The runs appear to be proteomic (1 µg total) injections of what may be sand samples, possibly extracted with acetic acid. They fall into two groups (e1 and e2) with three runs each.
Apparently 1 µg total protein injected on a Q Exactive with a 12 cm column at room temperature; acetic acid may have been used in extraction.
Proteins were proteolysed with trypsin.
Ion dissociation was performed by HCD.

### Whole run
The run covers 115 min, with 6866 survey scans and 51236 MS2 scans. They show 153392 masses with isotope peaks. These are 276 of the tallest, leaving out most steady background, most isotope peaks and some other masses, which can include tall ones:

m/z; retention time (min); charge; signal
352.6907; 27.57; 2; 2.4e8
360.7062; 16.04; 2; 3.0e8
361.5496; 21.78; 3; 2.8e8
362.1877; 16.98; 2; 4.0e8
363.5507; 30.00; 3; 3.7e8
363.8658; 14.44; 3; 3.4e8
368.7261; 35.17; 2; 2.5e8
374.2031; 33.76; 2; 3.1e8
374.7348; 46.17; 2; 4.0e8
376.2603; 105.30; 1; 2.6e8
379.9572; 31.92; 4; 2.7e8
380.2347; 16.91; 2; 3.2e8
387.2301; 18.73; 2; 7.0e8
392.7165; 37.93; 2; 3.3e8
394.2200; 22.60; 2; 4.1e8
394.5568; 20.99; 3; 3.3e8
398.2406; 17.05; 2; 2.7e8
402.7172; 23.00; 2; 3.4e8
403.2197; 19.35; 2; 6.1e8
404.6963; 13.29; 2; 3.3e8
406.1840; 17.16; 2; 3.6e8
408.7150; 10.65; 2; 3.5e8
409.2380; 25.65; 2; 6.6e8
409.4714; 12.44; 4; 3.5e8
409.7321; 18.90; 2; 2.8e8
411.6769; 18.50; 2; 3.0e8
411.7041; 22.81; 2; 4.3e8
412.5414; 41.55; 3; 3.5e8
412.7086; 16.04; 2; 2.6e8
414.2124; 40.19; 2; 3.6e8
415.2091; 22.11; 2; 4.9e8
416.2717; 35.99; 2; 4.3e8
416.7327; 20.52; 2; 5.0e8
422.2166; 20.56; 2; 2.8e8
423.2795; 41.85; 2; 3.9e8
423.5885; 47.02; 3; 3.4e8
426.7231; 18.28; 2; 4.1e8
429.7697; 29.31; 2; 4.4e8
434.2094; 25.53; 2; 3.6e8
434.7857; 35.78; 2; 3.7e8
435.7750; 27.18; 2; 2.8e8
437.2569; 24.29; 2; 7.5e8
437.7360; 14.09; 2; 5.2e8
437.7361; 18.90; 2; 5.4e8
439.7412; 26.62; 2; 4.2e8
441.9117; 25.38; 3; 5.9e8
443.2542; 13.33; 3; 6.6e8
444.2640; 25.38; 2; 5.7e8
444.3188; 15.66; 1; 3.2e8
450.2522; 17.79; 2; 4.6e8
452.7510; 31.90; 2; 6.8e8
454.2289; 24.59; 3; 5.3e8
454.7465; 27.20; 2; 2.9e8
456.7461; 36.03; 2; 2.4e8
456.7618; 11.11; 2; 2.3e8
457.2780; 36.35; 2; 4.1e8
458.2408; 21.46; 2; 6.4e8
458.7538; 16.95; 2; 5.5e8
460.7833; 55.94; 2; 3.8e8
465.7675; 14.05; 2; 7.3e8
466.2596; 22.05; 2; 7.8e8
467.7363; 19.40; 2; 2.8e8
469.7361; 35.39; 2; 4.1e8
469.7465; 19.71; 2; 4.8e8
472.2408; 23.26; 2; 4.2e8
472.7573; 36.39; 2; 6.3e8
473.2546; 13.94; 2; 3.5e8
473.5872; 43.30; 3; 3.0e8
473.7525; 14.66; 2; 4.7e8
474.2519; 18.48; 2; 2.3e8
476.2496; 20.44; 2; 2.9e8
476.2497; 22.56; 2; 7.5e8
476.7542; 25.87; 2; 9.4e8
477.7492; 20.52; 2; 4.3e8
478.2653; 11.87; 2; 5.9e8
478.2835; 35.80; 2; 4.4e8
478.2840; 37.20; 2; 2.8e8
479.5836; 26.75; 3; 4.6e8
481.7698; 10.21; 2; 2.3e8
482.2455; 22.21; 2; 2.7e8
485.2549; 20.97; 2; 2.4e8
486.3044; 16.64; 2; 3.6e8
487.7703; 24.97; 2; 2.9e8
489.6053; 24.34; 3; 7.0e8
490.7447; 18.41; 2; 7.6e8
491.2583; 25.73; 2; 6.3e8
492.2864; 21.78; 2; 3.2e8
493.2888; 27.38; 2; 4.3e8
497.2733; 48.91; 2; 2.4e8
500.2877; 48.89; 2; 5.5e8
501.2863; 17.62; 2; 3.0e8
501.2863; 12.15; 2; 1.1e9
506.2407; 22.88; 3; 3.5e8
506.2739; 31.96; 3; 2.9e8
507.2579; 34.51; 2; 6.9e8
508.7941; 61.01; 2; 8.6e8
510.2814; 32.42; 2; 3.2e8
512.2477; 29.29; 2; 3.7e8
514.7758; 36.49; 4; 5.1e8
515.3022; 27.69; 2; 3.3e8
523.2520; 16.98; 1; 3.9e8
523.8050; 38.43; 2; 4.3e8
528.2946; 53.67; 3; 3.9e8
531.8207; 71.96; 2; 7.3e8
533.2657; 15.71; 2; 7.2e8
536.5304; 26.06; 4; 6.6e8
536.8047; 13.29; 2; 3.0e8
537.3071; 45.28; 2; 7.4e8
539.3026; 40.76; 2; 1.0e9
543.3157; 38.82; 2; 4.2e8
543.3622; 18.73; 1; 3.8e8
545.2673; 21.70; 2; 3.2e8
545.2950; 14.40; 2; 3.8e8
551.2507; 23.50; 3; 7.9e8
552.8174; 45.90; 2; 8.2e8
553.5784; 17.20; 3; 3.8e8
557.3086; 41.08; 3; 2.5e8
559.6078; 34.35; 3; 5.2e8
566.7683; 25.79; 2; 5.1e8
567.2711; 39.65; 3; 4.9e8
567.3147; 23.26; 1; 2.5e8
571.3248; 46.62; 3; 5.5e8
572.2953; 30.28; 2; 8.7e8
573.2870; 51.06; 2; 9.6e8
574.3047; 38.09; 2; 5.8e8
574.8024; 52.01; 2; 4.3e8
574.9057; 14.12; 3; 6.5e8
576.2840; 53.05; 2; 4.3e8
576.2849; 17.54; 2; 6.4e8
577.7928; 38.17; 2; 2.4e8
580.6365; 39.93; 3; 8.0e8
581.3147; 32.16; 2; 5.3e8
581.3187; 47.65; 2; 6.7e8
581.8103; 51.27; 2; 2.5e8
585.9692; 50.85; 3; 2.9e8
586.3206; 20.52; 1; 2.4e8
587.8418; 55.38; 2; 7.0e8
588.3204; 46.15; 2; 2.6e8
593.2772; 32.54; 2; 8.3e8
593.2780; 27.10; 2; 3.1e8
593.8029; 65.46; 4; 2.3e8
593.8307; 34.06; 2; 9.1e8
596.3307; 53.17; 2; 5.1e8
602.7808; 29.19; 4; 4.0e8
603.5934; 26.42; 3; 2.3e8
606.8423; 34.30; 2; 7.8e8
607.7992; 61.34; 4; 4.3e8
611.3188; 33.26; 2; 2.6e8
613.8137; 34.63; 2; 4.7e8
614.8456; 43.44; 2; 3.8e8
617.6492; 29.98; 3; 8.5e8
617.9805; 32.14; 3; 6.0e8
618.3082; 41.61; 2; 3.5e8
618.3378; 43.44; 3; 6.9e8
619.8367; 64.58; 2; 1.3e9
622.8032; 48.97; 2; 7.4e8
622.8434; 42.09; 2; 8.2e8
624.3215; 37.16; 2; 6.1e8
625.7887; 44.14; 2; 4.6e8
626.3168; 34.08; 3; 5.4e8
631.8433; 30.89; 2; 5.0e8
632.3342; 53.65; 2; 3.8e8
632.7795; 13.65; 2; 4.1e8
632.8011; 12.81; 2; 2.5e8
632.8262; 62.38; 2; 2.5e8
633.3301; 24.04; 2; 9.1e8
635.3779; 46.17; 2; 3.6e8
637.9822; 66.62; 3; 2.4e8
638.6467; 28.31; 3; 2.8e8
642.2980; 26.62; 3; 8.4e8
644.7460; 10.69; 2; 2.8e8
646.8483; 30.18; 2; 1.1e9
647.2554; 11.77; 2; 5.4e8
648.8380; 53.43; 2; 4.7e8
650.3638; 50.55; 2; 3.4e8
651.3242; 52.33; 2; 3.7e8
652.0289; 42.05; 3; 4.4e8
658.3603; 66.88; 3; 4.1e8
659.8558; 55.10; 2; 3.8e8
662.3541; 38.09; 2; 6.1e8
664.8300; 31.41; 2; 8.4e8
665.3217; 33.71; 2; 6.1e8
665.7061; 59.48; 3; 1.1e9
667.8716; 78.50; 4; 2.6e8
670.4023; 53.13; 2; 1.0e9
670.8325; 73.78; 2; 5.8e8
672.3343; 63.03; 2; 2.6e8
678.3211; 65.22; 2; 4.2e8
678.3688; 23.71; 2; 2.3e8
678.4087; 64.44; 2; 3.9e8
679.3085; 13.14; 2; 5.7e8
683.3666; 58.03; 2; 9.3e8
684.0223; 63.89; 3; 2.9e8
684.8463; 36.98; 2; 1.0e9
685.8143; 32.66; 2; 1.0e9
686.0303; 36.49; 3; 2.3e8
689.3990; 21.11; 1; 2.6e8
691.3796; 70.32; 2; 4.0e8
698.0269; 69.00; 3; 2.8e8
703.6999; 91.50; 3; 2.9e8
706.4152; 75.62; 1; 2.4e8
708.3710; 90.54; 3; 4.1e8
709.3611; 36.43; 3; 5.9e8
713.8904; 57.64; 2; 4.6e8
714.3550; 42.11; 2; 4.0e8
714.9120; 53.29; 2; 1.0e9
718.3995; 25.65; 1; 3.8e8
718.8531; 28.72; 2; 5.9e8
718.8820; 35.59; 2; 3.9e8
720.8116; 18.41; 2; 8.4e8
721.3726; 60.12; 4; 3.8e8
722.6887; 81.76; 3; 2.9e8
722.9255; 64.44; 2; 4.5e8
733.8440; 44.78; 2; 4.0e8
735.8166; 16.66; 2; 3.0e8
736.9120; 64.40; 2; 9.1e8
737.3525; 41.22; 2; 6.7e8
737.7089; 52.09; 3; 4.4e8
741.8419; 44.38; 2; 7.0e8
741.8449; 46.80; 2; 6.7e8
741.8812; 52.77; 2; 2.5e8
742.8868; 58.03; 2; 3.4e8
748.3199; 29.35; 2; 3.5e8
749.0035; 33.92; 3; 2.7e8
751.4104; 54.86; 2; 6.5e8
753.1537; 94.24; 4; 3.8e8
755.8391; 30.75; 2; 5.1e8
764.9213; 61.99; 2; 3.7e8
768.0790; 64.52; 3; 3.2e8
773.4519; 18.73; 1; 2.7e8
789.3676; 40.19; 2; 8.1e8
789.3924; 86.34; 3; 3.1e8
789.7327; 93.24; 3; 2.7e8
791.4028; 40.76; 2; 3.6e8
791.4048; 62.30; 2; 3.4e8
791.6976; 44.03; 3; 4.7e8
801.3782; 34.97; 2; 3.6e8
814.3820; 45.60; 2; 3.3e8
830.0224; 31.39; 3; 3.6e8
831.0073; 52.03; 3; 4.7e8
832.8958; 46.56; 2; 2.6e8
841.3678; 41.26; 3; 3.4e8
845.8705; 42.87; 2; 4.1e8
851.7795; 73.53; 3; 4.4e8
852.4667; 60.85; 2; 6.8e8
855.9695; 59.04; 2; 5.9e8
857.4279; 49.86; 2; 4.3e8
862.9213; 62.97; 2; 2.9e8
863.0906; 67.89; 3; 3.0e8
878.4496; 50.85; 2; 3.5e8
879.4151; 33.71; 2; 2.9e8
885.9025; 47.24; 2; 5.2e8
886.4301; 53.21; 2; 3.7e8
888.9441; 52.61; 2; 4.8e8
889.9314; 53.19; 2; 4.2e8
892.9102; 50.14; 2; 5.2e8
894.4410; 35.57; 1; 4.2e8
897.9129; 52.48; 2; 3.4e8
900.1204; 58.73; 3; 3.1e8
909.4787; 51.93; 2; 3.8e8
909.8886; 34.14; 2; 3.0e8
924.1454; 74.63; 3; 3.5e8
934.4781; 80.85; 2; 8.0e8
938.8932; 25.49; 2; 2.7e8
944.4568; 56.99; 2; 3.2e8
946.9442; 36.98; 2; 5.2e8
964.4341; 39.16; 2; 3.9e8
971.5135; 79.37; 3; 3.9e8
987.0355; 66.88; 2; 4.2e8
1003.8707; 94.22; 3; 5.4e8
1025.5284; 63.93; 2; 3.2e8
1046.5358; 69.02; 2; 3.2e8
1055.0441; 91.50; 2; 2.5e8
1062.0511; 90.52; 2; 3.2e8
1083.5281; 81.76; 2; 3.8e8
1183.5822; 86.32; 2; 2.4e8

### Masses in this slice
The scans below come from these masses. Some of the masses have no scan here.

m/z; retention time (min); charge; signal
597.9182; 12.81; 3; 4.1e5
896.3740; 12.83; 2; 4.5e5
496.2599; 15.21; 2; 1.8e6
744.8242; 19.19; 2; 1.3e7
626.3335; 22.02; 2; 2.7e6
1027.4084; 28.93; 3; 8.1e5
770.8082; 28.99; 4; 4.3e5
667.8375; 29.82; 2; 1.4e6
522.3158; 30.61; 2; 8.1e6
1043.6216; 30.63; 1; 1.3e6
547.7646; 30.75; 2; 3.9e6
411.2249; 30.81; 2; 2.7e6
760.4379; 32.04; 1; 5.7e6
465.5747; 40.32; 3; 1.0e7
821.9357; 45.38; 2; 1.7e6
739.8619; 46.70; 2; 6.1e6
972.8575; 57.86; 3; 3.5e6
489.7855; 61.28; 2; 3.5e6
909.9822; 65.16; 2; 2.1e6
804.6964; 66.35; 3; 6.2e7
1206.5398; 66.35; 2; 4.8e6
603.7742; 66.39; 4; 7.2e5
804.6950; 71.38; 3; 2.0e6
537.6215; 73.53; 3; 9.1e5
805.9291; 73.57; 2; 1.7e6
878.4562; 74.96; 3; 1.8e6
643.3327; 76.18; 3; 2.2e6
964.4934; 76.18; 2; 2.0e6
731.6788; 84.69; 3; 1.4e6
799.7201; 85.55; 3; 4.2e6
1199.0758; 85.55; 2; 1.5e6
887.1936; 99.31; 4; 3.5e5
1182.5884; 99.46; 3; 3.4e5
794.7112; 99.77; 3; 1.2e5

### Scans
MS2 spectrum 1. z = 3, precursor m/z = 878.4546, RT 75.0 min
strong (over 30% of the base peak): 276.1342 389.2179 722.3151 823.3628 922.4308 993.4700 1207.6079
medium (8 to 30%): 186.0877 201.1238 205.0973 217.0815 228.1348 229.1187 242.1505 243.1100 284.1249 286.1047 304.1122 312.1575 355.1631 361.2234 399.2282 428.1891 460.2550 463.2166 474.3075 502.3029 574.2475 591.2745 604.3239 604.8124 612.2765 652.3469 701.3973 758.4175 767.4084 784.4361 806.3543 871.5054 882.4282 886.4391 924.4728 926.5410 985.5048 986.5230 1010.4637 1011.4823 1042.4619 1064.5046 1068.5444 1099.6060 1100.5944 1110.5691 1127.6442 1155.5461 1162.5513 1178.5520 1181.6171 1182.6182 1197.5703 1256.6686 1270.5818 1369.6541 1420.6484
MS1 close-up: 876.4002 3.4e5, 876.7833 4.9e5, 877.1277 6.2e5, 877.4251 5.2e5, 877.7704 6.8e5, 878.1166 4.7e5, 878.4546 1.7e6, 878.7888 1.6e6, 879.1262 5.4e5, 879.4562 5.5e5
Labelled peaks: 463.2166 y4+, 591.2745 y5+, 722.3151 y6+, 823.3628 y7+, 922.4308 y8+, 993.4700 y9+, 1064.5046 y10+, 1178.5520 y11+, 1420.6484 y14+, 205.0973 b2+, 276.1342 b3+, 389.2179 b4+, 502.3029 b5+, 701.3973 b7+, 758.4175 b8+, 871.5054 b9+, 1099.6060 b11+, 574.2475 y5-NH3+, 361.2234 a4+, 474.3075 a5+, 186.0877 internal QG, 201.1238 internal VT, 228.1348 internal IGG, 229.1187 internal LD, 242.1505 internal GAI, 243.1100 internal QN
Possible sequences:
1) FGAIIAQGLLDIGGQNAAVTMQNSDK as its M+1 isotope | secure

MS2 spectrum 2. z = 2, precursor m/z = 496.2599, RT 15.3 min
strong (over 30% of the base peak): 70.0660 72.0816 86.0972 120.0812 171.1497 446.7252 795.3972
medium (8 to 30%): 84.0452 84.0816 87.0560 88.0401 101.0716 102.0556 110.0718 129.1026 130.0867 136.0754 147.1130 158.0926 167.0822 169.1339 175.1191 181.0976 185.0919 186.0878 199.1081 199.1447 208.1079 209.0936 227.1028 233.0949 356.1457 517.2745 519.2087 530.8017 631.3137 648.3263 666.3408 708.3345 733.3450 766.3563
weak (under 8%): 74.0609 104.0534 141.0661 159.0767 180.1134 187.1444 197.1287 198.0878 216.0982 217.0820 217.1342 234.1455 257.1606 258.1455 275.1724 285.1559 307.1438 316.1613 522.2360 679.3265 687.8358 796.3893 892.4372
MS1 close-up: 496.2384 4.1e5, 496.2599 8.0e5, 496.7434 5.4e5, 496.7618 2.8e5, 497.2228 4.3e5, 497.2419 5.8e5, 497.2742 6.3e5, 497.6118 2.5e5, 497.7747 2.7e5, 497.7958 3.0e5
Labelled peaks: 147.1130 y1+, 275.1724 y2+, 666.3408 y5+, 795.3972 y6+, 892.4372 y7+, 446.7252 y7++, 197.1287 b2+, 129.1026 y1-H2O+, 130.0867 y1-NH3+, 257.1606 y2-H2O+, 258.1455 y2-NH3+, 648.3263 y5-H2O+, 169.1339 a2+, 356.1457 internal PEE, 519.2087 internal PEEY, 70.0660 imm P, 72.0816 imm V, 84.0452 imm E-H2O, 84.0816 imm K-NH3, 101.0716 imm Q, 102.0556 imm E, 136.0754 imm Y
Possible sequences:
1) VPEEYVQK | secure

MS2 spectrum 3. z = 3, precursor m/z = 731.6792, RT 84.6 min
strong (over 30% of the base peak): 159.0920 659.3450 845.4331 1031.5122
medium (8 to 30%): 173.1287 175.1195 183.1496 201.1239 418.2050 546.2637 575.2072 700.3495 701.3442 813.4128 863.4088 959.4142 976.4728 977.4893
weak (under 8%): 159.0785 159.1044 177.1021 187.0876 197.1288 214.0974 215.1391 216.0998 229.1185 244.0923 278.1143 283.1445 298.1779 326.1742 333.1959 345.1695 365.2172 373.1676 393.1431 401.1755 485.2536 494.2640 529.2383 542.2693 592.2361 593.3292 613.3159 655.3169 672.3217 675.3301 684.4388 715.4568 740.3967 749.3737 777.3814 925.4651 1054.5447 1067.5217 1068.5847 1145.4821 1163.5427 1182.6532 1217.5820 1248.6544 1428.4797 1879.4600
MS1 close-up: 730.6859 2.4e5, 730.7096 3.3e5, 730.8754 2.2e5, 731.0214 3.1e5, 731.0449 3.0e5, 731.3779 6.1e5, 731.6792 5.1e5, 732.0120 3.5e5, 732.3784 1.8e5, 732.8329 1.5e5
Labelled peaks: 175.1195 y1+, 418.2050 y3+, 546.2637 y4+, 659.3450 y5+, 845.4331 y6+, 1031.5122 y7+, 1217.5820 y8+, 592.2361 b5+, 401.1755 y3-NH3+, 529.2383 y4-NH3+, 575.2072 b5-NH3+, 959.4142 b9-NH3+, 1145.4821 b10-NH3+, 201.1239 internal DL-CO, 216.0998 internal NE-CO, 229.1185 internal DL, 244.0923 internal NE, 278.1143 internal YN, 345.1695 internal WW-CO, 373.1676 internal WW, 393.1431 internal YND, 542.2693 internal WLQN, 159.0920 imm W
Possible sequences:
1) QAYNDVGDLWWWLQNER | secure

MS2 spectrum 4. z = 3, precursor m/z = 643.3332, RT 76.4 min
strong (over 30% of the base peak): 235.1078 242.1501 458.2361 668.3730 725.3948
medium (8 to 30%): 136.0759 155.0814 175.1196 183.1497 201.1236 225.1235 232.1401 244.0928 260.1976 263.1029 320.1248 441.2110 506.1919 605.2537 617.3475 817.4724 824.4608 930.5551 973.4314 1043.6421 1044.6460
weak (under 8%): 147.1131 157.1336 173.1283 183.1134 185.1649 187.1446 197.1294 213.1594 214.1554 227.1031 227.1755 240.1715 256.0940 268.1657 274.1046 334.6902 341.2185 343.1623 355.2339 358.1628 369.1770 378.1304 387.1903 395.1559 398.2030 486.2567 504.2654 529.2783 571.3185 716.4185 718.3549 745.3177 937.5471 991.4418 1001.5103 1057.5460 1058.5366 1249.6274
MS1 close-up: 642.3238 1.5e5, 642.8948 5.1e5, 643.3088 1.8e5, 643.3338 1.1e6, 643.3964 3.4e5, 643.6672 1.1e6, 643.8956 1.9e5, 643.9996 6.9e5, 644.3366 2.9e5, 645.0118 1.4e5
Labelled peaks: 175.1196 y1+, 232.1401 y2+, 458.2361 y4+, 571.3185 y5+, 668.3730 y6+, 334.6902 y6++, 725.3948 y7+, 824.4608 y8+, 937.5471 y9+, 263.1029 b2+, 378.1304 b3+, 506.1919 b4+, 605.2537 b5+, 991.4418 b9+, 441.2110 y4-NH3+, 973.4314 b9-H2O+, 235.1078 a2+, 155.0814 internal GP, 185.1649 internal VL-CO, 213.1594 internal VL, 227.1031 internal PE, 244.0928 internal DQ, 256.0940 internal DSA-H2O, 268.1657 internal GPI, 274.1046 internal DSA, 341.2185 internal QVL, 343.1623 internal DQV, 387.1903 internal LDSA
Possible sequences:
1) DFDQVLDSALVGPIPEGR | secure

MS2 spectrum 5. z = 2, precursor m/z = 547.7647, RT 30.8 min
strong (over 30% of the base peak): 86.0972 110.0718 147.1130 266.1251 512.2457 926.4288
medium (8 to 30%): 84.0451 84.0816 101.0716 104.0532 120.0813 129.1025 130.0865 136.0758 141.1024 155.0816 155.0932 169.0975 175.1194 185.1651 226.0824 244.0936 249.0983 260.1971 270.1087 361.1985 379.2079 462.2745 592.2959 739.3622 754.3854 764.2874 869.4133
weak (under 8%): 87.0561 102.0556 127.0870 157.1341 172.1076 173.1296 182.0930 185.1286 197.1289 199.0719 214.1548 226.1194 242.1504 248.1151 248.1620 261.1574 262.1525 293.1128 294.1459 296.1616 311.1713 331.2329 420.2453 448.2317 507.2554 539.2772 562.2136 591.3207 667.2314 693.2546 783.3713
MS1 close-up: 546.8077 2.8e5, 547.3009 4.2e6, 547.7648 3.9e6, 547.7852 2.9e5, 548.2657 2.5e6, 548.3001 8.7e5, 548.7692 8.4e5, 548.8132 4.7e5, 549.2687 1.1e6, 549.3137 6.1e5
Labelled peaks: 147.1130 y1+, 260.1971 y2+, 331.2329 y3+, 462.2745 y4+, 591.3207 y5+, 296.1616 y5++, 754.3854 y6+, 869.4133 y7+, 926.4288 y8+, 512.2457 y9++, 169.0975 b2+, 226.1194 b3+, 764.2874 b7+, 129.1025 y1-H2O+, 130.0865 y1-NH3+, 141.1024 a2+, 127.0870 internal PG-CO, 155.0816 internal PG, 157.1341 internal AI-CO, 185.1286 internal AI, 270.1087 internal PGD, 293.1128 internal YE, 562.2136 internal PGDYE, 693.2546 internal PGDYEM, 84.0451 imm E-H2O, 84.0816 imm K-NH3, 86.0972 imm L/I, 102.0556 imm E, 104.0532 imm M, 136.0758 imm Y
Possible sequences:
1) APGDYEMAIK | secure

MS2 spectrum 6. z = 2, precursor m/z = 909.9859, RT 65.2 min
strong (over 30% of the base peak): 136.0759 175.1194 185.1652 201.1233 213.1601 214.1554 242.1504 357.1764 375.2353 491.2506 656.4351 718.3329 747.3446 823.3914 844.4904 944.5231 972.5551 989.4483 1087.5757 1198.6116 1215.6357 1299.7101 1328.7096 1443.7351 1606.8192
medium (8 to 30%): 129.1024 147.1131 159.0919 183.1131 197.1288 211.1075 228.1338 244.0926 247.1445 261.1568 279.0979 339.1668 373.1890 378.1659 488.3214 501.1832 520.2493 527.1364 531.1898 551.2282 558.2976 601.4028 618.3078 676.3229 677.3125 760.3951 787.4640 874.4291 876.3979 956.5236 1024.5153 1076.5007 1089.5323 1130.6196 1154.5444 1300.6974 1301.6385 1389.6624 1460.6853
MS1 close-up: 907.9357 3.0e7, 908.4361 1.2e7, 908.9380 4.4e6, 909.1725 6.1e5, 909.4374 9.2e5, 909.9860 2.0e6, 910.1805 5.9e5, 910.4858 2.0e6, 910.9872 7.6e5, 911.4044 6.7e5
Labelled peaks: 175.1194 y1+, 375.2353 y3+, 488.3214 y4+, 601.4028 y5+, 787.4640 y7+, 844.4904 y8+, 972.5551 y9+, 1087.5757 y10+, 1215.6357 y11+, 1328.7096 y12+, 1443.7351 y13+, 1606.8192 y14+, 213.1601 b2+, 491.2506 b4+, 1089.5323 b10+, 1198.6116 y11-NH3+, 185.1652 a2+, 183.1131 internal LS-H2O, 201.1233 internal LS, 214.1554 internal LQ-CO, 242.1504 internal LQ, 244.0926 internal QD, 279.0979 internal YD, 357.1764 internal DLQ, 378.1659 internal VYD, 136.0759 imm Y
Possible sequences:
1) LVYDLQDQGGELLSLR | secure

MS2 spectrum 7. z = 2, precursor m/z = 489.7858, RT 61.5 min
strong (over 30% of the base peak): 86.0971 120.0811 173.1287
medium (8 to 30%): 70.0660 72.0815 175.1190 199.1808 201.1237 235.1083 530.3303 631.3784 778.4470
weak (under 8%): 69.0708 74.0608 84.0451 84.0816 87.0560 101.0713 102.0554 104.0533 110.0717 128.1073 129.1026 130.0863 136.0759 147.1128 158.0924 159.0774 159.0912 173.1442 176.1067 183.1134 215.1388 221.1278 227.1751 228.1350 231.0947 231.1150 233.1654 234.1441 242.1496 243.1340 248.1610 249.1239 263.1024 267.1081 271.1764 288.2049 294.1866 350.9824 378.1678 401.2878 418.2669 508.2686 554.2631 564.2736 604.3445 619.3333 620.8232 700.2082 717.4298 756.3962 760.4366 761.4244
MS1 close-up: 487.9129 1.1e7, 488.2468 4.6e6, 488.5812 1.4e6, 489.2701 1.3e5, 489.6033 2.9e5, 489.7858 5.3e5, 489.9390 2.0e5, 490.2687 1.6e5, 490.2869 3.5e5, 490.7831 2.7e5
Labelled peaks: 175.1190 y1+, 288.2049 y2+, 401.2878 y3+, 530.3303 y4+, 631.3784 y5+, 778.4470 y6+, 201.1237 b2+, 158.0924 y1-NH3+, 271.1764 y2-NH3+, 760.4366 y6-H2O+, 761.4244 y6-NH3+, 183.1134 b2-H2O+, 173.1287 a2+, 199.1808 internal IL-CO, 215.1388 internal EI-CO, 221.1278 internal FT-CO, 227.1751 internal IL, 231.1150 internal FT-H2O, 243.1340 internal EI, 249.1239 internal FT, 378.1678 internal FTE, 74.0608 imm T, 84.0451 imm E-H2O, 86.0971 imm L/I, 102.0554 imm E, 120.0811 imm F
Possible sequences:
1) SLFTEILR | secure

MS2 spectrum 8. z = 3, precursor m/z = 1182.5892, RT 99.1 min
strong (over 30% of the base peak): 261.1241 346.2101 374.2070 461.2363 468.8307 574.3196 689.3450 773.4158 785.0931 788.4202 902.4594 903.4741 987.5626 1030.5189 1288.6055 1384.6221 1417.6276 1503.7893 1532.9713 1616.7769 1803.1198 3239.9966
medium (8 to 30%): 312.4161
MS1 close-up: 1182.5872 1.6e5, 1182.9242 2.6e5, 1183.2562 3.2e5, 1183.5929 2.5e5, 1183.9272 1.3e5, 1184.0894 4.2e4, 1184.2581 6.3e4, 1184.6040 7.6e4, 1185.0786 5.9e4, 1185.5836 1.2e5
Labelled peaks: 346.2101 y3+, 461.2363 y4+, 574.3196 y5+, 689.3450 y6+, 788.4202 y7+, 902.4594 y8+, 1030.5189 y10+, 1288.6055 y12+, 1417.6276 y13+, 987.5626 b9+, 261.1241 internal PY, 374.2070 internal LPY
Possible sequences:
1) TLPYLVSNVVELLDLEDNTEEEGANVDLDAQK | probable

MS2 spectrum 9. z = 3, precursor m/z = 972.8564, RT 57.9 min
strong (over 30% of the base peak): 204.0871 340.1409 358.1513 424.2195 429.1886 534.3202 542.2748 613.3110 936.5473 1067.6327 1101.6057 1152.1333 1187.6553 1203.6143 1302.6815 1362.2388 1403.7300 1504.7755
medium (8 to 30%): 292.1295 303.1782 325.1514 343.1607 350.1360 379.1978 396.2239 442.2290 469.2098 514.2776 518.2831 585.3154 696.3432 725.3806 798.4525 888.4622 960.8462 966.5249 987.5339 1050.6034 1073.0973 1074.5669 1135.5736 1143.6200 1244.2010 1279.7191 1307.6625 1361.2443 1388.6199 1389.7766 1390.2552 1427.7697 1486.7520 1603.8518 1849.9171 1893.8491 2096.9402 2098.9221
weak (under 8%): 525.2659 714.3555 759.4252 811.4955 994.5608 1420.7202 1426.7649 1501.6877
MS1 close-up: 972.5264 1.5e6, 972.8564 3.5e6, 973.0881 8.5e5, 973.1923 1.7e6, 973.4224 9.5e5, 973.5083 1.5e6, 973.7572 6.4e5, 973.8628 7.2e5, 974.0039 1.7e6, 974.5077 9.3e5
Labelled peaks: 303.1782 y3+, 798.4525 y8+, 1067.6327 y10+, 534.3202 y10++, 936.5473 y17++, 1073.0973 y20++, 1101.6057 y21++, 1152.1333 y22++, 1187.6553 y23++, 1244.2010 y24++, 1279.7191 y25++, 1361.2443 y26++, 358.1513 b3+, 429.1886 b4+, 542.2748 b5+, 613.3110 b6+, 714.3555 b7+, 1050.6034 y10-NH3+, 1143.6200 y22-NH3++, 340.1409 b3-H2O+, 696.3432 b7-H2O+, 1362.2388 b27-H2O++, 514.2776 a5+, 585.3154 a6+, 966.5249 p-H2O+++, 292.1295 internal GYA, 343.1607 internal GVEG
Possible sequences:
1) HGYALATGGTDNHLLLVDLRPIGVEGAR as its M+1 isotope | probable

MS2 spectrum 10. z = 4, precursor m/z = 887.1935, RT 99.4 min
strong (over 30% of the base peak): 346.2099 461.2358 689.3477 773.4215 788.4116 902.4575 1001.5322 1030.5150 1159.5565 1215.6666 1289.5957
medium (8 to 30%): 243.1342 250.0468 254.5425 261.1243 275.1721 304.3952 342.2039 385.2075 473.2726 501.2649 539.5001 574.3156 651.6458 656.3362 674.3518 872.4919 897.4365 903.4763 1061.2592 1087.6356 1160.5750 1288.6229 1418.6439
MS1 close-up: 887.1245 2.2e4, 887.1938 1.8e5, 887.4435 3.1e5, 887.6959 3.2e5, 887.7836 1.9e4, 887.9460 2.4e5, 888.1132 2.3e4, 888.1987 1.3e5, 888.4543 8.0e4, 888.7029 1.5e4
Same neutral mass as scan 8, in a different charge state and at about the same time. Shared peaks include scan 8's y3+, y4+, y5+, y6+, y7+, y8+, y10+ and y12+.
Labelled peaks: 275.1721 y2+, 346.2099 y3+, 461.2358 y4+, 574.3156 y5+, 689.3477 y6+, 788.4116 y7+, 902.4575 y8+, 1030.5150 y10+, 1159.5565 y11+, 1288.6229 y12+, 1215.6666 b11+, 243.1342 internal EL, 261.1243 internal PY, 342.2039 internal VEL, 473.2726 internal PYLV, 674.3518 internal PYLVSN
Possible sequences:
1) TLPYLVSNVVELLDLEDNTEEEGANVDLDAQK | probable

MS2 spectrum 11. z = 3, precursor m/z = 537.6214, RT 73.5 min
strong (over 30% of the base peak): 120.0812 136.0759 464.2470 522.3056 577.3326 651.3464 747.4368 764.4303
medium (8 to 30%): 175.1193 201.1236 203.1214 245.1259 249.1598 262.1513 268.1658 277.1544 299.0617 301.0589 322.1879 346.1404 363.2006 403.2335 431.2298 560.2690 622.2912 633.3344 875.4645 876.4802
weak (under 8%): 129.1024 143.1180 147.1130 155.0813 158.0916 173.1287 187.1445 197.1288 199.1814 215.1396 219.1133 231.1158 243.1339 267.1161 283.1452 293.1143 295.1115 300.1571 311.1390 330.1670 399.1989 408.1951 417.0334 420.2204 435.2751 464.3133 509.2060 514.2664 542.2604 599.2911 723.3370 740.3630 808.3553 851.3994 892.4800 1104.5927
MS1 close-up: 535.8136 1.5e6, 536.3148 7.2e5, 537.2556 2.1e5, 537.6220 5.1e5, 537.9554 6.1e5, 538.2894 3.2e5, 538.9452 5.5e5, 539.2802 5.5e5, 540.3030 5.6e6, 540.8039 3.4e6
Labelled peaks: 175.1193 y1+, 262.1513 y2+, 363.2006 y3+, 464.2470 y4+, 577.3326 y5+, 747.4368 y7+, 876.4802 y8+, 1104.5927 y10+, 277.1544 b2+, 408.1951 b3+, 622.2912 b5+, 158.0916 y1-NH3+, 245.1259 y2-NH3+, 249.1598 a2+, 187.1445 internal IT-CO, 197.1288 internal IT-H2O, 203.1214 internal MV-CO, 215.1396 internal IT, 231.1158 internal MV, 243.1339 internal IE, 267.1161 internal YM-CO, 295.1115 internal YM, 300.1571 internal IEG, 509.2060 internal YMVD, 136.0759 imm Y
Possible sequences:
1) IYMVDIEGLITTSR | secure

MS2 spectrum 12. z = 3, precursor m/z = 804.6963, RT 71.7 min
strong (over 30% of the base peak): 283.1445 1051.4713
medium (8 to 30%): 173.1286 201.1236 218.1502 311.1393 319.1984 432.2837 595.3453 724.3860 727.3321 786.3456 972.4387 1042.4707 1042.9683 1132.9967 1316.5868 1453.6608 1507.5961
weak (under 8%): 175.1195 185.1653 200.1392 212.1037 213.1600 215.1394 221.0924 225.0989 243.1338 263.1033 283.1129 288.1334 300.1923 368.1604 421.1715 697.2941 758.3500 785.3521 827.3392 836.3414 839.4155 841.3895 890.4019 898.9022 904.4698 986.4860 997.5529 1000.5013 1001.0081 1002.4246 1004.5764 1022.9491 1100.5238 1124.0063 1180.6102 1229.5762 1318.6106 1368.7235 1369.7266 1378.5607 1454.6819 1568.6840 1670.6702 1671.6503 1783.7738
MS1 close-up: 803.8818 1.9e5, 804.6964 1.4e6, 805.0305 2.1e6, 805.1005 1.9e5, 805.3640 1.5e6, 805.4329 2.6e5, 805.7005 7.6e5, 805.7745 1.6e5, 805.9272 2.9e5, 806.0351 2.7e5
Labelled peaks: 218.1502 y2+, 319.1984 y3+, 432.2837 y4+, 595.3453 y5+, 724.3860 y6+, 839.4155 y7+, 986.4860 y8+, 1100.5238 y9+, 1229.5762 y10+, 1316.5868 y11+, 1453.6608 y12+, 727.3321 y12++, 1568.6840 y13+, 841.3895 y14++, 898.9022 y15++, 972.4387 y16++, 1022.9491 y17++, 1051.4713 y18++, 1132.9967 y19++, 311.1393 b2+, 368.1604 b3+, 200.1392 y2-H2O+, 201.1236 y2-NH3+, 1042.4707 y18-H2O++, 1042.9683 y18-NH3++, 1124.0063 y19-H2O++, 1670.6702 b14-H2O+, 1671.6503 b14-NH3+, 836.3414 b14-NH3++, 283.1445 a2+, 215.1394 internal LT, 221.0924 internal YG, 225.0989 internal HS, 263.1033 internal FD, 421.1715 internal GTFD
Possible sequences:
1) FYGTFDLDHSENFDEYLTAK | secure

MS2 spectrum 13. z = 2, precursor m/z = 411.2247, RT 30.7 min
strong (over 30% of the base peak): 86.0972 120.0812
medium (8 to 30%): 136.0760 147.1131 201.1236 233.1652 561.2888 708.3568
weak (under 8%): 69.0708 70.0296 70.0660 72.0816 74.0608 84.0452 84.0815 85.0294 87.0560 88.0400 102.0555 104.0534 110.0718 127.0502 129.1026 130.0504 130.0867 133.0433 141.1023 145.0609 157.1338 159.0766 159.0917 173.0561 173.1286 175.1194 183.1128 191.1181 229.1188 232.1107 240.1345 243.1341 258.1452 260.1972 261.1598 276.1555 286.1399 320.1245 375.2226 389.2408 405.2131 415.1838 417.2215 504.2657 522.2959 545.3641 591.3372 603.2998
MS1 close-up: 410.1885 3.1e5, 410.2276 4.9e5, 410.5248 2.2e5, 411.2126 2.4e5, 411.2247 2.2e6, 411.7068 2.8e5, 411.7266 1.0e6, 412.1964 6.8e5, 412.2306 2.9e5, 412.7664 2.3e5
Labelled peaks: 147.1131 y1+, 276.1555 y2+, 389.2408 y3+, 504.2657 y4+, 561.2888 y5+, 708.3568 y6+, 261.1598 b2+, 129.1026 y1-H2O+, 130.0867 y1-NH3+, 258.1452 y2-H2O+, 233.1652 a2+, 145.0609 internal GD-CO, 173.0561 internal GD, 201.1236 internal DL-CO, 229.1188 internal DL, 243.1341 internal LE, 286.1399 internal GDL, 320.1245 internal FGD, 415.1838 internal GDLE, 84.0452 imm E-H2O, 84.0815 imm K-NH3, 86.0972 imm L/I, 88.0400 imm D, 102.0555 imm E, 120.0812 imm F
Possible sequences:
1) IFGDLEK | secure

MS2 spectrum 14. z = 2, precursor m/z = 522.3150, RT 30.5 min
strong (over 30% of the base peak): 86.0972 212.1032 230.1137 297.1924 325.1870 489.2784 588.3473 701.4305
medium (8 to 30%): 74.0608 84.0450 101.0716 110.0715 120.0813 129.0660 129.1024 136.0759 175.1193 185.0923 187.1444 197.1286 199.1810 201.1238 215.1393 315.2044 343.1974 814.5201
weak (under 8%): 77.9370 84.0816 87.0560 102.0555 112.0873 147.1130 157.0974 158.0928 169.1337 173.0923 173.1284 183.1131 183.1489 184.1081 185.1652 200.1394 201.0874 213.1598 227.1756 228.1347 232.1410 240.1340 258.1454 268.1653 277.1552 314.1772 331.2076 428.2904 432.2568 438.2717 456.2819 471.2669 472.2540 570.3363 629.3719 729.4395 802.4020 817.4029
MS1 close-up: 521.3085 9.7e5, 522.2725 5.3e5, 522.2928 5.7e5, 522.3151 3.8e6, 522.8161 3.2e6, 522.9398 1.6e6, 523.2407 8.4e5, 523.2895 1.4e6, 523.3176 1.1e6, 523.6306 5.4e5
Labelled peaks: 175.1193 y1+, 232.1410 y2+, 331.2076 y3+, 432.2568 y4+, 489.2784 y5+, 588.3473 y6+, 701.4305 y7+, 814.5201 y8+, 129.0660 b2+, 230.1137 b3+, 343.1974 b4+, 456.2819 b5+, 158.0928 y1-NH3+, 471.2669 y5-H2O+, 472.2540 y5-NH3+, 570.3363 y6-H2O+, 212.1032 b3-H2O+, 325.1870 b4-H2O+, 438.2717 b5-H2O+, 101.0716 a2+, 315.2044 a4+, 428.2904 a5+, 129.1024 internal VG-CO, 157.0974 internal VG, 173.0923 internal AT, 173.1284 internal TV-CO, 183.1131 internal TV-H2O, 185.1652 internal IV-CO, 187.1444 internal TI-CO, 197.1286 internal TI-H2O, 199.1810 internal II-CO, 201.1238 internal TV, 213.1598 internal IV, 215.1393 internal TI, 227.1756 internal II, 240.1340 internal VGT-H2O, 258.1454 internal VGT, 74.0608 imm T, 86.0972 imm L/I, 112.0873 imm R-NH3
Possible sequences:
1) GATIIVGTVGR | secure

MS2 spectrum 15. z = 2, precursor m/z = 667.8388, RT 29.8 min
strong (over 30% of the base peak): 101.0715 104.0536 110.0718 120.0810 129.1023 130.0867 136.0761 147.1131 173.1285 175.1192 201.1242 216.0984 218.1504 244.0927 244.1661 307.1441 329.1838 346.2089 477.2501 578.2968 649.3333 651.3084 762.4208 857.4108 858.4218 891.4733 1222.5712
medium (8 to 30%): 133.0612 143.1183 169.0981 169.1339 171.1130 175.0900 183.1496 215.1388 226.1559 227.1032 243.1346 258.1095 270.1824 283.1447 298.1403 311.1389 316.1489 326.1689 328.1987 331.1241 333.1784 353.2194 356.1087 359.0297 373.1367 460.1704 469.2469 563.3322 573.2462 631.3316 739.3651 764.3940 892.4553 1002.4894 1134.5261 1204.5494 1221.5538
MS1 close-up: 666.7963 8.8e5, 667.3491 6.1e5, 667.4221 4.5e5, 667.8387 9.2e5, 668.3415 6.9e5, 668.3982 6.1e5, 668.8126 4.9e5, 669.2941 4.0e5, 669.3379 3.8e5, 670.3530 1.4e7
Labelled peaks: 147.1131 y1+, 218.1504 y2+, 346.2089 y3+, 477.2501 y4+, 578.2968 y5+, 649.3333 y6+, 762.4208 y7+, 891.4733 y8+, 201.1242 b2+, 316.1489 b3+, 573.2462 b5+, 858.4218 b8+, 129.1023 y1-H2O+, 130.0867 y1-NH3+, 328.1987 y3-H2O+, 329.1838 y3-NH3+, 631.3316 y6-H2O+, 1002.4894 y9-NH3+, 1204.5494 y11-NH3+, 298.1403 b3-H2O+, 739.3651 b7-H2O+, 173.1285 a2+, 215.1388 internal EL-CO, 216.0984 internal DQ-CO, 243.1346 internal EL, 244.0927 internal DQ, 258.1095 internal QE, 331.1241 internal SDQ, 373.1367 internal DQE, 460.1704 internal SDQE, 101.0715 imm Q, 104.0536 imm M
Possible sequences:
1) LSDQELATMQAK | secure

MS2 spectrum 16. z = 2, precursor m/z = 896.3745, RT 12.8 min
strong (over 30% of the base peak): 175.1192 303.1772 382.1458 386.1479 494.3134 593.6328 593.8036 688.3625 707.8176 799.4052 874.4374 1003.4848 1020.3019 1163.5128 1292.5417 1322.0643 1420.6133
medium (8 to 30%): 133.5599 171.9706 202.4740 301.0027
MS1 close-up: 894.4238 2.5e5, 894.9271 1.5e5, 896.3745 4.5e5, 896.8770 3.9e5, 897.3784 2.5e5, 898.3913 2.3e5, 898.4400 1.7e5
Labelled peaks: 175.1192 y1+, 303.1772 y2+, 874.4374 y8+, 1003.4848 y9+, 1163.5128 y10+, 1292.5417 y11+, 1420.6133 y12+, 799.4052 y7-H2O+, 386.1479 internal PC[Carbamidomethyl]Q
Possible sequences:
1) NPC[Carbamidomethyl]QEC[Carbamidomethyl]EGEGQTVQR | secure

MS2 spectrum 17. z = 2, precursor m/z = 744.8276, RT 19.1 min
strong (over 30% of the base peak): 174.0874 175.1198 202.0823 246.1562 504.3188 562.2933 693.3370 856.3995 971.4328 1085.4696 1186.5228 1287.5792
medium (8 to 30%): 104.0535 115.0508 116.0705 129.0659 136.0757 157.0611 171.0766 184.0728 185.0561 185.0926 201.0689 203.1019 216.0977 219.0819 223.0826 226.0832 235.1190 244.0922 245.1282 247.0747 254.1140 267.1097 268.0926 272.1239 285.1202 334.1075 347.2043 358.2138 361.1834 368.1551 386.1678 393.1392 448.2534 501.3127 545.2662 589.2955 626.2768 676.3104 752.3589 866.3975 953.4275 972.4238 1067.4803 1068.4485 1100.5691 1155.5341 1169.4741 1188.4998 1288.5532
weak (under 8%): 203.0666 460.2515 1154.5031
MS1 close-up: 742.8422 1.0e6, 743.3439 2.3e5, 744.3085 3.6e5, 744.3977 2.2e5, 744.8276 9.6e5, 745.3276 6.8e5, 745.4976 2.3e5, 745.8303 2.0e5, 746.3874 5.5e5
Labelled peaks: 175.1198 y1+, 246.1562 y2+, 347.2043 y3+, 448.2534 y4+, 562.2933 y5+, 693.3370 y6+, 856.3995 y7+, 971.4328 y8+, 1085.4696 y9+, 1186.5228 y10+, 1287.5792 y11+, 202.0823 b2+, 545.2662 y5-NH3+, 676.3104 y6-NH3+, 953.4275 y8-H2O+, 1068.4485 y9-NH3+, 184.0728 b2-H2O+, 185.0561 b2-NH3+, 285.1202 b3-H2O+, 386.1678 b4-H2O+, 174.0874 a2+, 185.0926 internal TT-H2O, 203.1019 internal TT, 216.0977 internal TN, 393.1392 internal NDY, 104.0535 imm M, 136.0757 imm Y
Possible sequences:
1) NSTTNDYMNTTAR | secure
Probable co-eluting peptide: MDSSNSNYEVDAR (2+, m/z 744.31): 247.0747 b2+, 334.1075 b3+, 361.1834 y3+, 460.2515 y4+, 589.2955 y5+, 752.3589 y6+, 866.3975 y7+, 1067.4803 y9+, 1154.5031 y10+

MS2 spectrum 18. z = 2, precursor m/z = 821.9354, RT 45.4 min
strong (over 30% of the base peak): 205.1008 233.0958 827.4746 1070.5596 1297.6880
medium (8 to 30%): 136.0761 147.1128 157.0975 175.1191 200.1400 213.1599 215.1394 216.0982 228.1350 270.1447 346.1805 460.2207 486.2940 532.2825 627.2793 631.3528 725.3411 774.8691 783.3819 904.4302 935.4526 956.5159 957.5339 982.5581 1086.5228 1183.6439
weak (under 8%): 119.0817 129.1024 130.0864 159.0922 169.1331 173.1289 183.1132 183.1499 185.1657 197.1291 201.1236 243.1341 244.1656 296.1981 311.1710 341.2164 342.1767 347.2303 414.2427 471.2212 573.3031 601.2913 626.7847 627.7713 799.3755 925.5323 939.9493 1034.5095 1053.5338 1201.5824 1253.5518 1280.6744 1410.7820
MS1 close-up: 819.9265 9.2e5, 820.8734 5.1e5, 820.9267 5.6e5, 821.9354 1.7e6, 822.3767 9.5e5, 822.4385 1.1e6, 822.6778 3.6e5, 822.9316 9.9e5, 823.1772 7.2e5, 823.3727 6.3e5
Labelled peaks: 175.1191 y1+, 532.2825 y5+, 631.3528 y6+, 827.4746 y8+, 414.2427 y8++, 956.5159 y9+, 1070.5596 y10+, 1183.6439 y11+, 1297.6880 y12+, 1410.7820 y13+, 233.0958 b2+, 346.1805 b3+, 460.2207 b4+, 573.3031 b5+, 1053.5338 y10-NH3+, 205.1008 a2+, 129.1024 internal GV-CO, 157.0975 internal GV, 169.1331 internal PV-CO, 197.1291 internal PV, 200.1400 internal IN-CO, 228.1350 internal IN, 296.1981 internal PVV, 341.2164 internal INL, 342.1767 internal NLN, 471.2212 internal NLNE
Possible sequences:
1) TMINLNEPVVNSGVR | secure

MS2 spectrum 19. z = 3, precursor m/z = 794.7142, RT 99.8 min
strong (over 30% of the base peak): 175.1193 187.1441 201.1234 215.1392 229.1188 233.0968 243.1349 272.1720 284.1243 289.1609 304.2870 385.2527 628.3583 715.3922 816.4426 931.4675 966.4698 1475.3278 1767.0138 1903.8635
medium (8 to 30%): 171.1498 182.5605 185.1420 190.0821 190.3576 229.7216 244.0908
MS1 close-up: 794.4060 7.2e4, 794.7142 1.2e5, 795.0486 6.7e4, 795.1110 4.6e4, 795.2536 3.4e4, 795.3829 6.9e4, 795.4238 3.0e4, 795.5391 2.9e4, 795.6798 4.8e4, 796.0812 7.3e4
Labelled peaks: 175.1193 y1+, 272.1720 y2+, 385.2527 y3+, 628.3583 y5+, 715.3922 y6+, 816.4426 y7+, 931.4675 y8+, 233.0968 b2+, 187.1441 internal TL-CO, 215.1392 internal TL, 243.1349 internal LE
Possible sequences:
1) MTLEAIASWMNAMDTSGWIPR as its M+1 isotope | probable

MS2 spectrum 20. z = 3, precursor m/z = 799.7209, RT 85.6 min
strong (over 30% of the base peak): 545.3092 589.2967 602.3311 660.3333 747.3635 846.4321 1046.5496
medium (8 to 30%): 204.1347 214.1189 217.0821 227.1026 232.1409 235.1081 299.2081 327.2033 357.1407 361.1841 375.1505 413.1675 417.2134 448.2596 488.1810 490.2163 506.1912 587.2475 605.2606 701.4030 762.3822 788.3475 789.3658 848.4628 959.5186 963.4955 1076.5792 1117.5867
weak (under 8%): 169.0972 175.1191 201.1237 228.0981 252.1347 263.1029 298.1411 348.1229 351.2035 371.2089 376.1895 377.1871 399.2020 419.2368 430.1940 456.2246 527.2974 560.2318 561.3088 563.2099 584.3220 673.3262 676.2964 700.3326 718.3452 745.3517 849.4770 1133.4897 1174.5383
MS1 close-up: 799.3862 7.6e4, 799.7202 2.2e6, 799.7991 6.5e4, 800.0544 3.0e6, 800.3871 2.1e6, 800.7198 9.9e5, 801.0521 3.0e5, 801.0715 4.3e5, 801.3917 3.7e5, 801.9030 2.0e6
Labelled peaks: 175.1191 y1+, 232.1409 y2+, 361.1841 y3+, 589.2967 y5+, 660.3333 y6+, 747.3635 y7+, 846.4321 y8+, 959.5186 y9+, 1046.5496 y10+, 1117.5867 y11+, 375.1505 b4+, 506.1912 b5+, 605.2606 b6+, 718.3452 b7+, 1133.4897 b11+, 228.0981 b3-H2O+, 357.1407 b4-H2O+, 488.1810 b5-H2O+, 587.2475 b6-H2O+, 700.3326 b7-H2O+, 201.1237 internal SI, 217.0821 internal SE, 348.1229 internal SEM
Possible sequences:
1) SASEMVLADDNFASIVSAVEEGR | probable
Probable co-eluting peptide: AAALYASNPEADFLDFVGPPFGK (3+, m/z 799.73): 204.1347 y2+, 214.1189 b3+, 327.2033 b4+, 351.2035 y3+, 448.2596 y4+, 545.3092 y5+, 602.3311 y6+, 701.4030 y7+, 762.3822 b8+, 848.4628 y8+, 963.4955 y9+, 1076.5792 y10+, 1174.5383 b12+

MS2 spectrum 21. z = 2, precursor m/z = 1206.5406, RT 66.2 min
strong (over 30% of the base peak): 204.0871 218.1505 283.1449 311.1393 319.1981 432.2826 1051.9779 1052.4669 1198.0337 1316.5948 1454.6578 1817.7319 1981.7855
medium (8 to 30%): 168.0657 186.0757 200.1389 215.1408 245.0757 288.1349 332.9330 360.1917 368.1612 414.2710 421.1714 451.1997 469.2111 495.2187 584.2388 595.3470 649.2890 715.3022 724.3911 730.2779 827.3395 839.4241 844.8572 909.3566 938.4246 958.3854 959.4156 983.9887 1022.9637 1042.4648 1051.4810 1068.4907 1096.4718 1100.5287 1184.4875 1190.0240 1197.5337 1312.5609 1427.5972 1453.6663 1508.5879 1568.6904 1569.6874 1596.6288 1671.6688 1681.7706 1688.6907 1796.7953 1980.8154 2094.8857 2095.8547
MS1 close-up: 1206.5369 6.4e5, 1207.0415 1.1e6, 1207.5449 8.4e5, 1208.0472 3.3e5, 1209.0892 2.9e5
Same neutral mass as scan 12, in a different charge state, but 6 min earlier. The peaks in common include that scan's y6+, y7+, y9+, y11+, y12+, y13+, y17++ and y18++.
Labelled peaks: 218.1505 y2+, 319.1981 y3+, 432.2826 y4+, 595.3470 y5+, 724.3911 y6+, 839.4241 y7+, 1100.5287 y9+, 1316.5948 y11+, 1453.6663 y12+, 1568.6904 y13+, 1681.7706 y14+, 1796.7953 y15+, 1022.9637 y17++, 1051.4810 y18++, 311.1393 b2+, 368.1612 b3+, 469.2111 b4+, 959.4156 b8+, 1096.4718 b9+, 1312.5609 b11+, 1688.6907 b14+, 844.8572 b14++, 1817.7319 b15+, 1980.8154 b16+, 200.1389 y2-H2O+, 414.2710 y4-H2O+, 1042.4648 y18-H2O++, 451.1997 b4-H2O+, 1671.6688 b14-NH3+, 283.1449 a2+, 1197.5337 p-H2O++, 1198.0337 p-NH3++, 215.1408 internal LT, 245.0757 internal DE, 421.1714 internal GTFD, 1051.9779 y18++ isotope, 1454.6578 y12+ isotope, 1569.6874 y13+ isotope
Possible sequences:
1) FYGTFDLDHSENFDEYLTAK | secure

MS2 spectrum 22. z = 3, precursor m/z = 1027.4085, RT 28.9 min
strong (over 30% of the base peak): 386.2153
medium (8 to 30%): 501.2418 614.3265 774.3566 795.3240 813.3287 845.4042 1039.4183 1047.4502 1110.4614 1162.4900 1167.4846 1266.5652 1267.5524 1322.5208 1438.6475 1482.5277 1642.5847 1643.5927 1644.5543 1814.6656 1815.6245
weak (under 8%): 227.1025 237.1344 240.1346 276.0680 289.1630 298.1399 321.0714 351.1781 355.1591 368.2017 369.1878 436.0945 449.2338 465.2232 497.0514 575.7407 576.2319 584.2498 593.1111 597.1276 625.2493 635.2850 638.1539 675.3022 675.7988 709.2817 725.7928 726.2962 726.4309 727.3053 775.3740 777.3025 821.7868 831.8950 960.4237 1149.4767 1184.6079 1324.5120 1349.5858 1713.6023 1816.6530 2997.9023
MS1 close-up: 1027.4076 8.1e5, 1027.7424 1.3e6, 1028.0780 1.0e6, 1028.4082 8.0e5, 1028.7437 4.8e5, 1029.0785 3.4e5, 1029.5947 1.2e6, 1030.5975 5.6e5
Labelled peaks: 289.1630 y2+, 386.2153 y3+, 501.2418 y4+, 614.3265 y5+, 774.3566 y6+, 845.4042 y7+, 960.4237 y8+, 1047.4502 y9+, 1162.4900 y10+, 1322.5208 y11+, 1482.5277 y12+, 1642.5847 y13+, 821.7868 y13++, 1713.6023 y14+, 1814.6656 y15+, 237.1344 b2+, 351.1781 b3+, 465.2232 b4+, 625.2493 b5+, 726.2962 b6+, 813.3287 b7+, 1039.4183 b9+, 1110.4614 b10+, 1167.4846 b11+, 584.2498 b11++, 1266.5652 b12+, 1438.6475 b14+, 368.2017 y3-H2O+, 369.1878 y3-NH3+, 709.2817 b6-NH3+, 795.3240 b7-H2O+, 1149.4767 b11-H2O+, 575.7407 b11-NH3++, 1349.5858 b13-H2O+, 675.3022 b13-H2O++, 675.7988 b13-NH3++, 227.1025 internal PE, 298.1399 internal PEA, 321.0714 internal C[Carbamidomethyl]C[Carbamidomethyl], 355.1591 internal PEAG, 436.0945 internal C[Carbamidomethyl]C[Carbamidomethyl]D, 1643.5927 y13+ isotope
Possible sequences:
1) VHNNC[Carbamidomethyl]TSPEAGVTAC[Carbamidomethyl]C[Carbamidomethyl]C[Carbamidomethyl]DSDAC[Carbamidomethyl]LDPNR | secure

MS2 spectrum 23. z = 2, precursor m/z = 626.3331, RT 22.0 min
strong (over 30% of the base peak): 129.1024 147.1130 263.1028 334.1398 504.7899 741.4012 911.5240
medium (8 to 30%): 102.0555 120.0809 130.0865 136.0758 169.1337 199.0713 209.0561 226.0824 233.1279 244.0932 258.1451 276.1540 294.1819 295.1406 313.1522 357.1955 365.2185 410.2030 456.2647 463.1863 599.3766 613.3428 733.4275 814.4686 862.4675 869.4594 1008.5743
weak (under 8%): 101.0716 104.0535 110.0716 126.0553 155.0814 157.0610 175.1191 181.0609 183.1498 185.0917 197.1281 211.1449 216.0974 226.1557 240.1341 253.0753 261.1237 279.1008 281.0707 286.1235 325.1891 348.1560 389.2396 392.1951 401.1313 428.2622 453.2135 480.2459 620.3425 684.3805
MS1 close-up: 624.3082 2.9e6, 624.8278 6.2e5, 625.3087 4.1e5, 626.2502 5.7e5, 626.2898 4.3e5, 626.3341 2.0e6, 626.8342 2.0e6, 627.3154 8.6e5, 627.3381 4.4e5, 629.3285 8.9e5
Labelled peaks: 147.1130 y1+, 276.1540 y2+, 389.2396 y3+, 599.3766 y5+, 814.4686 y7+, 911.5240 y8+, 456.2647 y8++, 1008.5743 y9+, 504.7899 y9++, 244.0932 b2+, 129.1024 y1-H2O+, 130.0865 y1-NH3+, 258.1451 y2-H2O+, 226.0824 b2-H2O+, 102.0555 a1+, 216.0974 a2+, 313.1522 a3+, 183.1498 internal PL-CO, 185.0917 internal PS, 211.1449 internal PL, 410.2030 internal PPSQ, 620.3425 internal PPSQPL, 101.0716 imm Q
Possible sequences:
1) ENPPSQPLIEK | secure
Probable co-eluting peptide: MGPVQGAGGAPGVR (2+, m/z 627.33): 175.1191 y1+, 286.1235 b3+, 428.2622 y4+, 613.3428 y7+, 684.3805 y8+, 741.4012 y9+, 869.4594 y10+

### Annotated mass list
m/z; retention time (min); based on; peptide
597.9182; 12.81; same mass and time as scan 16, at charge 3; NPC[Carbamidomethyl]QEC[Carbamidomethyl]EGEGQTVQR
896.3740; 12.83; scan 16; NPC[Carbamidomethyl]QEC[Carbamidomethyl]EGEGQTVQR
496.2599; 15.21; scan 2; VPEEYVQK
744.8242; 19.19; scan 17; NSTTNDYMNTTAR
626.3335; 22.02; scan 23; ENPPSQPLIEK
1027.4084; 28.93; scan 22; VHNNC[Carbamidomethyl]TSPEAGVTAC[Carbamidomethyl]C[Carbamidomethyl]C[Carbamidomethyl]DSDAC[Carbamidomethyl]LDPNR
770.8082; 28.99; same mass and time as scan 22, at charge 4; VHNNC[Carbamidomethyl]TSPEAGVTAC[Carbamidomethyl]C[Carbamidomethyl]C[Carbamidomethyl]DSDAC[Carbamidomethyl]LDPNR
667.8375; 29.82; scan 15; LSDQELATMQAK
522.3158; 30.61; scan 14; GATIIVGTVGR
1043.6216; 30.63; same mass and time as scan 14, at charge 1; GATIIVGTVGR
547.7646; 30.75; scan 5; APGDYEMAIK
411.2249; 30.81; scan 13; IFGDLEK
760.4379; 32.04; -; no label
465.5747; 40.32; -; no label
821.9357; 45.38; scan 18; TMINLNEPVVNSGVR
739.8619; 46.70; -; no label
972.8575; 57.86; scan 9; HGYALATGGTDNHLLLVDLRPIGVEGAR as its M+1 isotope
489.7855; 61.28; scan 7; SLFTEILR
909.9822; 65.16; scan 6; LVYDLQDQGGELLSLR
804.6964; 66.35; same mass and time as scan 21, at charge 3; FYGTFDLDHSENFDEYLTAK
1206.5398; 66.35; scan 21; FYGTFDLDHSENFDEYLTAK
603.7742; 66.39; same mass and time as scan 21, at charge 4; FYGTFDLDHSENFDEYLTAK
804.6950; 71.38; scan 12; FYGTFDLDHSENFDEYLTAK
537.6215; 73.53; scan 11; IYMVDIEGLITTSR
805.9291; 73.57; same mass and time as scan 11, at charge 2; IYMVDIEGLITTSR
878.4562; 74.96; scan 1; FGAIIAQGLLDIGGQNAAVTMQNSDK as its M+1 isotope
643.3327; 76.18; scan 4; DFDQVLDSALVGPIPEGR
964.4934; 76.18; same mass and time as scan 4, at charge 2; DFDQVLDSALVGPIPEGR
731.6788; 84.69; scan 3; QAYNDVGDLWWWLQNER
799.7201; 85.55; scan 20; SASEMVLADDNFASIVSAVEEGR
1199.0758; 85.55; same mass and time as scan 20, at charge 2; SASEMVLADDNFASIVSAVEEGR
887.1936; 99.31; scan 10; TLPYLVSNVVELLDLEDNTEEEGANVDLDAQK
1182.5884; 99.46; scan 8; TLPYLVSNVVELLDLEDNTEEEGANVDLDAQK
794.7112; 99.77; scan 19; MTLEAIASWMNAMDTSGWIPR as its M+1 isotope